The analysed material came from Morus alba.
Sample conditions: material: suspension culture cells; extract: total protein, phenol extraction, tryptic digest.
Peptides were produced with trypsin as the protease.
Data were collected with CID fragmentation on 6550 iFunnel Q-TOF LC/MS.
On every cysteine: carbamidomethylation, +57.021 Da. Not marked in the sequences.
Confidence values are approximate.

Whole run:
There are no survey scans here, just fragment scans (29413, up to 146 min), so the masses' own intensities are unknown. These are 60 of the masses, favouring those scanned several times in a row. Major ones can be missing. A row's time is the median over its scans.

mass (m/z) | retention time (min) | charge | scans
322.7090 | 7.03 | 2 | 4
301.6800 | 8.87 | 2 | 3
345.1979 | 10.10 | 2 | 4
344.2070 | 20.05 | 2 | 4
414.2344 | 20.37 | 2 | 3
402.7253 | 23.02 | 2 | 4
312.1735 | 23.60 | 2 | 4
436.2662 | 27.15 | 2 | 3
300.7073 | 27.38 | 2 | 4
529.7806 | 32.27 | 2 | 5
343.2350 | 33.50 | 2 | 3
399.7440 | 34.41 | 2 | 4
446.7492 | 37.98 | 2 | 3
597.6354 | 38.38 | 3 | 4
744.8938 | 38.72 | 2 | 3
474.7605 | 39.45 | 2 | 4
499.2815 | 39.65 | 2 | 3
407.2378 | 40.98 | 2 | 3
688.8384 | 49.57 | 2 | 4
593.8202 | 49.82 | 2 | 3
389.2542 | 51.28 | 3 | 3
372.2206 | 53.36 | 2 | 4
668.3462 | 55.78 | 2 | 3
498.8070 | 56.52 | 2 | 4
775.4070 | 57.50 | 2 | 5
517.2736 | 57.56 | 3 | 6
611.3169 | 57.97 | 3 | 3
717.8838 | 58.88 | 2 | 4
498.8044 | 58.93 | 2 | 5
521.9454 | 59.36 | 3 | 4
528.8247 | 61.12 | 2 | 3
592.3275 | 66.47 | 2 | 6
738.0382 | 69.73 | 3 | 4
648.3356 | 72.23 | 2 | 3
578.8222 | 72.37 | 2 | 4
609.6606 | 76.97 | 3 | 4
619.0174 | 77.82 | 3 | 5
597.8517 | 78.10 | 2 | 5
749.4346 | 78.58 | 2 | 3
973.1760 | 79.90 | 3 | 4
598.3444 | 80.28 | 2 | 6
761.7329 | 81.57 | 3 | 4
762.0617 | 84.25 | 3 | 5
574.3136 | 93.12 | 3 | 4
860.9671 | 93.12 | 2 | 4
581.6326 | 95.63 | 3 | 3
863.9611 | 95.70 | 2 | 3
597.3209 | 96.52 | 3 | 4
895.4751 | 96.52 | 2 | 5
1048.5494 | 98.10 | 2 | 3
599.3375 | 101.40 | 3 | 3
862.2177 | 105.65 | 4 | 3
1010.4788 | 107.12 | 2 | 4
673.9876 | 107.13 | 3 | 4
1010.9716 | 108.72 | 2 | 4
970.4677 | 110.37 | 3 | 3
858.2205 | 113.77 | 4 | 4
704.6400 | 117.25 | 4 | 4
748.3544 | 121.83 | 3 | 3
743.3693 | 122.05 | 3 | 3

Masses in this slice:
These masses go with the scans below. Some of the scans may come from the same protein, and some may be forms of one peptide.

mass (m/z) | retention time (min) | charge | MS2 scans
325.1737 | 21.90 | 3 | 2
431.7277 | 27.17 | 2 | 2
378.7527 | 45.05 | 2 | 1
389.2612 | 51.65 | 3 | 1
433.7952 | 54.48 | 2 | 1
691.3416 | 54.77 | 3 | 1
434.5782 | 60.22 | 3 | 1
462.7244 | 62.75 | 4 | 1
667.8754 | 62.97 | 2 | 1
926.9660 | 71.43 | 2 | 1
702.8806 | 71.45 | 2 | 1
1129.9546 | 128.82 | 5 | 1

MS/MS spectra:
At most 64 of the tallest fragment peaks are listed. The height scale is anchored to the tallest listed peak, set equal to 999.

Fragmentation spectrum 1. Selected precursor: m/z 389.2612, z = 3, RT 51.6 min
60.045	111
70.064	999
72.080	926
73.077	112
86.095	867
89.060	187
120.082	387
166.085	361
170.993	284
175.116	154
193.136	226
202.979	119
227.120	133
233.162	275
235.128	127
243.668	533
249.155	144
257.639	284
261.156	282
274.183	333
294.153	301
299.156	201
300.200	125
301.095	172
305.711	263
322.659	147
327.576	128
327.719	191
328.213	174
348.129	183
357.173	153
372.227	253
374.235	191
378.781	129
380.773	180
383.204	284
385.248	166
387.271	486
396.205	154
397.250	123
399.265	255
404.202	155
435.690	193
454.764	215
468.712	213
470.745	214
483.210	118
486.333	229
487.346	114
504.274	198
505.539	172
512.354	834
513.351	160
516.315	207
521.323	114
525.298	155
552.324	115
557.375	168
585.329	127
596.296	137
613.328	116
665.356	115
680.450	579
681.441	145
Marked peaks: Imm-P 70.064, Imm-V 72.080, Imm-L/I 86.095, y1 175.116, y4++ 243.668, y2 274.183, b2 300.200, y6++ 327.719, y3 387.271, b3 399.265, y4 486.333, b4 512.354, y5 557.375, b6 680.450
Best match: K(carb)KVLPAVIVR
Assignment confidence: favoured, 80%
Could also be: KK(carb)VLPAVIVR, outside chance, 10%
Positional isomers that this scan does not fully resolve.

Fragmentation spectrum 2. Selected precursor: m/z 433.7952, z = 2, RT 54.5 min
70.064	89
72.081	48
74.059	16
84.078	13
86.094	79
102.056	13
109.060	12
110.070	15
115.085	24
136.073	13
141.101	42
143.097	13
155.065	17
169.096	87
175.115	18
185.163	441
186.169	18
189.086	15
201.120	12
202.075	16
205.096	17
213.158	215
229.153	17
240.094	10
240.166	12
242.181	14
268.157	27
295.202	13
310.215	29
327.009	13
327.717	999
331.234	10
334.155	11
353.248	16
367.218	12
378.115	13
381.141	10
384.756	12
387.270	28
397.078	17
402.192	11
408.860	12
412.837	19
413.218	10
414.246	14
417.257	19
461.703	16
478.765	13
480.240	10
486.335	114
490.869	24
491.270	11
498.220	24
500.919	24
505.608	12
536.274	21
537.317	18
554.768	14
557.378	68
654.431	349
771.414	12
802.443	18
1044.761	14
Marked peaks: Imm-P 70.064, Imm-V 72.081, Imm-L/I 86.094, int(PA-CO) 141.101, int(PA) 169.096, a2 185.163, a2 isotope 186.169, b2 213.158, b3 310.215, y6++ 327.717, y3 387.270, y4 486.335, y5 557.378, y6 654.431
Best match: VLPAVIVR
Assignment confidence: favoured, 80%

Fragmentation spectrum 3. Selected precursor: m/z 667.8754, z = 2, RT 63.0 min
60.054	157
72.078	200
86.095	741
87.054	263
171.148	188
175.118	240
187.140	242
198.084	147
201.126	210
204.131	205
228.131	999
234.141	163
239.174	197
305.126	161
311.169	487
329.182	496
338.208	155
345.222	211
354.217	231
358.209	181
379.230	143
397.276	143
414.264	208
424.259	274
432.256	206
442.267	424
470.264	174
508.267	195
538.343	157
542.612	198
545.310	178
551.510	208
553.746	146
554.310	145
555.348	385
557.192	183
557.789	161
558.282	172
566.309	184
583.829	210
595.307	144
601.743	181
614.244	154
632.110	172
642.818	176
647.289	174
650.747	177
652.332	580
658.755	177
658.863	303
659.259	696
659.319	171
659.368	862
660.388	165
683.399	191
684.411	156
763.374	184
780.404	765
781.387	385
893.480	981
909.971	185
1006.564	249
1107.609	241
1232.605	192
Marked peaks: Imm-L/I 86.095, Imm-N 87.054, y1 175.118, b2 228.131, b3-H2O 311.169, b3 329.182, y3 345.222, b4-H2O 424.259, y4 432.256, b4 442.267, y10-H2O++ 545.310, y10++ 554.310, b5 555.348, y6 652.332, precursor-H2O++ 658.863, precursor-NH3++ 659.368, b6 683.399, y7-NH3 763.374, y7 780.404, y8 893.480, y9 1006.564, y10 1107.609
Best match: INTLLQGYSGIR
Assignment confidence: secure, 99%

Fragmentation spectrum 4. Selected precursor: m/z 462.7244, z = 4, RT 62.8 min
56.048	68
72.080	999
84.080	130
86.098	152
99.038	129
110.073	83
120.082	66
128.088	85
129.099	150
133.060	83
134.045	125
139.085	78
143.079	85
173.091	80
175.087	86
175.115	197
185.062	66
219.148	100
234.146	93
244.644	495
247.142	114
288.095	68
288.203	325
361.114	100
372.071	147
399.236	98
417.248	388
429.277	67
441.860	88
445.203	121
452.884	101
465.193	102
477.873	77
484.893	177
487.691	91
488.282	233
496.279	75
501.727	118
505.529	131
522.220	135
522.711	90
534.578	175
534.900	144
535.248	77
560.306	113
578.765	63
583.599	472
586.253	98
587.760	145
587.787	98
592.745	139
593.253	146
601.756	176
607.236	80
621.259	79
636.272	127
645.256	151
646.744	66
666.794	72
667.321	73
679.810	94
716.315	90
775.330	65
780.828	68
Marked peaks: Imm-V 72.080, Imm-K-NH3 84.080, Imm-L/I 86.098, Imm-F 120.082, int(AA) 143.079, a2 219.148, y4++ 244.644, b2 247.142, y2 288.203, y3-H2O 399.236, y3 417.248, y4 488.282, y14+++ 534.578, y15+++ 583.599, b10-NH3++ 593.253, b10++ 601.756, b11-H2O++ 636.272, y12++ 679.810, b13++ 716.315, b14++ 780.828
Best match: VFDKDQNGFISAAELR and a potassium ion in place of a proton (+37.956 Da), position not fixed by the fragments
Assignment confidence: uncertain, 40%

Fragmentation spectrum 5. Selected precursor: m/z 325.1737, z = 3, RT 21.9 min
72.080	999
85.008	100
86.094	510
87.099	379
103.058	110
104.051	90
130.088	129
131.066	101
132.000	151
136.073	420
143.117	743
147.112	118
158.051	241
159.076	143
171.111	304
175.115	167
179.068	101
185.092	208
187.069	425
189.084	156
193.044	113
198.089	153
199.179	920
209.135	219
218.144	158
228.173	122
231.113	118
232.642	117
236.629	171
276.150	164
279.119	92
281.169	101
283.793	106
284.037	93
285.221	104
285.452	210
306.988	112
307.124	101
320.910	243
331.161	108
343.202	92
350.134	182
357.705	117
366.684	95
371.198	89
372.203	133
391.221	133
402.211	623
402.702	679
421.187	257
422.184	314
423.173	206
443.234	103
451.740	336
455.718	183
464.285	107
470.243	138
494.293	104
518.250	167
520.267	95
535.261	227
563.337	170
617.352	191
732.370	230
Marked peaks: Imm-V 72.080, y1-NH3 130.088, Imm-Y 136.073, a2 143.117, y1 147.112, b2 171.111, int(ADY) 350.134, y6++ 366.684, y7++ 402.211, y8-NH3++ 443.234, y8++ 451.740, y5 617.352, y6 732.370
Best match: AVADYVHAK
Assignment confidence: probable, 95%

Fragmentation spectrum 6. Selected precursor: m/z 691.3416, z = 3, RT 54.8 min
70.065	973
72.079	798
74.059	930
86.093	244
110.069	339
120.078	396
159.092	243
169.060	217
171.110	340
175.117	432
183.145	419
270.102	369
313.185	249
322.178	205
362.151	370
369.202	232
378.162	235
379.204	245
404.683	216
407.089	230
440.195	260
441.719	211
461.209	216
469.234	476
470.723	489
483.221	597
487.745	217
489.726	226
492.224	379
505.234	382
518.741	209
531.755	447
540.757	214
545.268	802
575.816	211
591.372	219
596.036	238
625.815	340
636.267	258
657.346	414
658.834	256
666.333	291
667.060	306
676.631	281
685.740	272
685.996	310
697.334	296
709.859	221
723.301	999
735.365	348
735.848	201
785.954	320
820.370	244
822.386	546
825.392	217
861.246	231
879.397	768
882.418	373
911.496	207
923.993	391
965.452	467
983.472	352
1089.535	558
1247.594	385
Marked peaks: Imm-P 70.065, Imm-V 72.079, Imm-T 74.059, Imm-L/I 86.093, Imm-H 110.069, Imm-F 120.078, int(IG) 171.110, y1 175.117, y6++ 362.151, b4 379.204, b8-NH3++ 404.683, y8++ 440.195, b9++ 441.719, b10-H2O++ 483.221, y9-H2O++ 487.745, y4 505.234, b11-H2O++ 531.755, b11++ 540.757, y10++ 545.268, b13++ 625.815, y5 636.267, b14-H2O++ 666.333, b7 697.334, b15-H2O++ 709.859, y6 723.301, y7 822.386, b8 825.392, y8 879.397, b9 882.418, b10-H2O 965.452, b10 983.472, y10 1089.535, y12 1247.594
Best match: ALHGGNFQGTPIGVSMDNTR
Assignment confidence: secure, 99%

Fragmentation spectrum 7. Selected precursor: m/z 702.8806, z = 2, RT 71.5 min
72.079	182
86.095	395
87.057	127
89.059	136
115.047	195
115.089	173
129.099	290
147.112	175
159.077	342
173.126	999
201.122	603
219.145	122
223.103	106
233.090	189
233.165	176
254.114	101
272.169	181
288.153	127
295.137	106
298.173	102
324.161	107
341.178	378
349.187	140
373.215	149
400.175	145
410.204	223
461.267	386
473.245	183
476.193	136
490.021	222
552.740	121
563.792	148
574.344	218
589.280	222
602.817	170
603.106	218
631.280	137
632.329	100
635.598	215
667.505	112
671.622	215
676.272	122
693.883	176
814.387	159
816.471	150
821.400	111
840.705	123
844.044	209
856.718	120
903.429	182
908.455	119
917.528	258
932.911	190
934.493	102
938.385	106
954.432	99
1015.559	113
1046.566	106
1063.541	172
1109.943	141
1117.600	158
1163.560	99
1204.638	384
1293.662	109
Marked peaks: Imm-L/I 86.095, y1 147.112, a2 173.126, b2 201.122, b3 288.153, b4-H2O 341.178, y4 461.267, y5 574.344, b6 589.280, y11++ 602.817, precursor-H2O++ 693.883, y7 816.471, y8 917.528, y9 1046.566, y10 1117.600, y11 1204.638
Best match: SISAETIEILSNK
Assignment confidence: secure, 99%

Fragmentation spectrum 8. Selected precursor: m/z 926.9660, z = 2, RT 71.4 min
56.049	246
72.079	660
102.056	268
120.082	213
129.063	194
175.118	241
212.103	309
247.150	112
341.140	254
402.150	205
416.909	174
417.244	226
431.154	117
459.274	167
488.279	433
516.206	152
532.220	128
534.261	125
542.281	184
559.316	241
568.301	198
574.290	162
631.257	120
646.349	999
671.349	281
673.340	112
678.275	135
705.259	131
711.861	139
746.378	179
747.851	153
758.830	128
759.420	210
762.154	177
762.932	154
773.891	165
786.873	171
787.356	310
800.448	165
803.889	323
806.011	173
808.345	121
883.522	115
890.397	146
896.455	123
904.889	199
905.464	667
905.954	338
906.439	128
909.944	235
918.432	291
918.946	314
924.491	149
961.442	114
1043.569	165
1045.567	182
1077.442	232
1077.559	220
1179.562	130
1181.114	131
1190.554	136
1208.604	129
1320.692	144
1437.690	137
Marked peaks: none
Best match: unidentified

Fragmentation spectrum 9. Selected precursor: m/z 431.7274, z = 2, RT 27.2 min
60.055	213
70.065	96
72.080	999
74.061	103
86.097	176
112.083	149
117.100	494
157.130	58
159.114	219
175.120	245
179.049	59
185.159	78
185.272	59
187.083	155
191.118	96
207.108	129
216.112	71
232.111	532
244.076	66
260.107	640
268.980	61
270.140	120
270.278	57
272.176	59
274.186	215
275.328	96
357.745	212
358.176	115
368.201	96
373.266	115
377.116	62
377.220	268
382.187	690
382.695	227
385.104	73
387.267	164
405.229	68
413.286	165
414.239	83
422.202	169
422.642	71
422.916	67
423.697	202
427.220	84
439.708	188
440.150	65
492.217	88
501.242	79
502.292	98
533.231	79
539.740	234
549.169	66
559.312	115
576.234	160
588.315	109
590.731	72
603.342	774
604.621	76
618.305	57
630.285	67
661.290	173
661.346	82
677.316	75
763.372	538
Marked peaks: Imm-V 72.080, Imm-L/I 86.097, y1 175.120, a2 232.111, b2 260.107, y2 274.186, y6++ 382.187, y3 387.267, y4 502.292, y5 603.342, y6 763.372
Best match: VCTDLVR
Assignment confidence: secure, 99%

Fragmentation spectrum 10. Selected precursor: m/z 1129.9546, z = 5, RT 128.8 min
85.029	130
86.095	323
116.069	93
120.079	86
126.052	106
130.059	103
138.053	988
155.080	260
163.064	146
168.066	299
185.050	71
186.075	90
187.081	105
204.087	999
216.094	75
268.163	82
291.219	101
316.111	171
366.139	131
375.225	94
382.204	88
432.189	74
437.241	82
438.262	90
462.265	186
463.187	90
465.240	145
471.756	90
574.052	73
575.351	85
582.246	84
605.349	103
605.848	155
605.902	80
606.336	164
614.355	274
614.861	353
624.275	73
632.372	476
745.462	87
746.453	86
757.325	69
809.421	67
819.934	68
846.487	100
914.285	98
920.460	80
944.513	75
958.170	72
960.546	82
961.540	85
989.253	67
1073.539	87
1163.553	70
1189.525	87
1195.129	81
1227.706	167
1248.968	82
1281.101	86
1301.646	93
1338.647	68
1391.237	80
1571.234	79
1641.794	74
Marked peaks: none
Best match: no peptide assigned

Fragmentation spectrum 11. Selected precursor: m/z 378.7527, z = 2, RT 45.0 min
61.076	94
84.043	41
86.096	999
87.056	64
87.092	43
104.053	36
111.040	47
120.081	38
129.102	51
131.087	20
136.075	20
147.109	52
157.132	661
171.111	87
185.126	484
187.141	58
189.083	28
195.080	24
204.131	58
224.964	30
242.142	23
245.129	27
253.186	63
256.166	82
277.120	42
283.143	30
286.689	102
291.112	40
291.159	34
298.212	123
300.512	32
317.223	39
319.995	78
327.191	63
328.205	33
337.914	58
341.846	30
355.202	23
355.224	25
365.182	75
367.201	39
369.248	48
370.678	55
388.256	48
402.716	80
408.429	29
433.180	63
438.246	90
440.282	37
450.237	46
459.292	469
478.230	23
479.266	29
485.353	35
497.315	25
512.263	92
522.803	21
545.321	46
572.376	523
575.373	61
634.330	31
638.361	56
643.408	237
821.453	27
Marked peaks: Imm-L/I 86.096, y1-H2O 129.102, a2 157.132, int(IG) 171.111, b2 185.126, y2 204.131, int(AIA) 256.166, y6++ 286.689, b3 298.212, y3 317.223, b4 369.248, y4 388.256, b5 440.282, y5 459.292, y6 572.376, y7 643.408
Best match: LAIAAIGK
Assignment confidence: secure, 99%

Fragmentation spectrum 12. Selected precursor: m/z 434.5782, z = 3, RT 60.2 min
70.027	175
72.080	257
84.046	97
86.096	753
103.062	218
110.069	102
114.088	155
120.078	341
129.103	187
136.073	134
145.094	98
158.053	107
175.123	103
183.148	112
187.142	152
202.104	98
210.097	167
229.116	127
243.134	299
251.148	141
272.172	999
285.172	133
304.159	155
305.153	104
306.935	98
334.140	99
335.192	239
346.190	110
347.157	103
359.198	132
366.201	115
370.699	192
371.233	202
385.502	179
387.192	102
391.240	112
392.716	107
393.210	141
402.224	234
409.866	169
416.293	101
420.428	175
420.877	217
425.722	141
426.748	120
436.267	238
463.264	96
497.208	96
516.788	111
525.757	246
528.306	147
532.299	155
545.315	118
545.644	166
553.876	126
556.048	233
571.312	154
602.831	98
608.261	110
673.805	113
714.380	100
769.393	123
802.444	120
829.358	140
Marked peaks: Imm-V 72.080, Imm-L/I 86.096, Imm-F 120.078, y2 272.172, b6++ 366.201, y3 387.192, b7-H2O++ 392.716, b7-NH3++ 393.210, y5 571.312, b6-NH3 714.380, b7 802.444
Best match: VKIEFNALDPR
Assignment confidence: probable, 90%

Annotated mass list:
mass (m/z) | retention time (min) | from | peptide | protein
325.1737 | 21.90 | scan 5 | AVADYVHAK | Alpha-galactosidase (W9SAU4)
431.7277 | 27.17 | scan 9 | VCTDLVR | 40S ribosomal protein S20-2 (W9RZK8)
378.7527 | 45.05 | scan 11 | LAIAAIGK | PAL
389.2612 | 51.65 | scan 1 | K(carb)KVLPAVIVR (site uncertain) | 60S ribosomal protein L23 (W9QQ03)
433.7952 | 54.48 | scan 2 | VLPAVIVR (uncertain) | 60S ribosomal protein L23 (W9QQ03), if the peptide is right
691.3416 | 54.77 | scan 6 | ALHGGNFQGTPIGVSMDNTR | PAL
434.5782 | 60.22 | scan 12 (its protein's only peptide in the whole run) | VKIEFNALDPR | Large ribosomal subunit protein mL53 (W9QFR6) (rests on one peptide)
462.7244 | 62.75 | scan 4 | VFDKDQNGFISAAELR plus a potassium ion in place of a proton (+37.956 Da), site not determined (only a guess) | Calmodulin-related protein (W9SI08), if the peptide is right
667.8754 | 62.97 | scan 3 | INTLLQGYSGIR | PAL
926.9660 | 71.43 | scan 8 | unlabelled | -
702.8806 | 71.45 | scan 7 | SISAETIEILSNK | Alpha-galactosidase (W9SAU4)
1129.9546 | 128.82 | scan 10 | unlabelled | -

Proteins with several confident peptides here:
- Scans 3, 6 and 11: 3 peptides of Phenylalanine ammonia-lyase (PAL, A0A068CAA9, Morus alba). These scans cover residues 174-185 and 404-431 of its 726 residues.
- Scans 5 and 7: 2 peptides of Alpha-galactosidase (L484_011230, W9SAU4, Morus notabilis). These scans cover residues 139-147 and 298-310 of its 420 residues.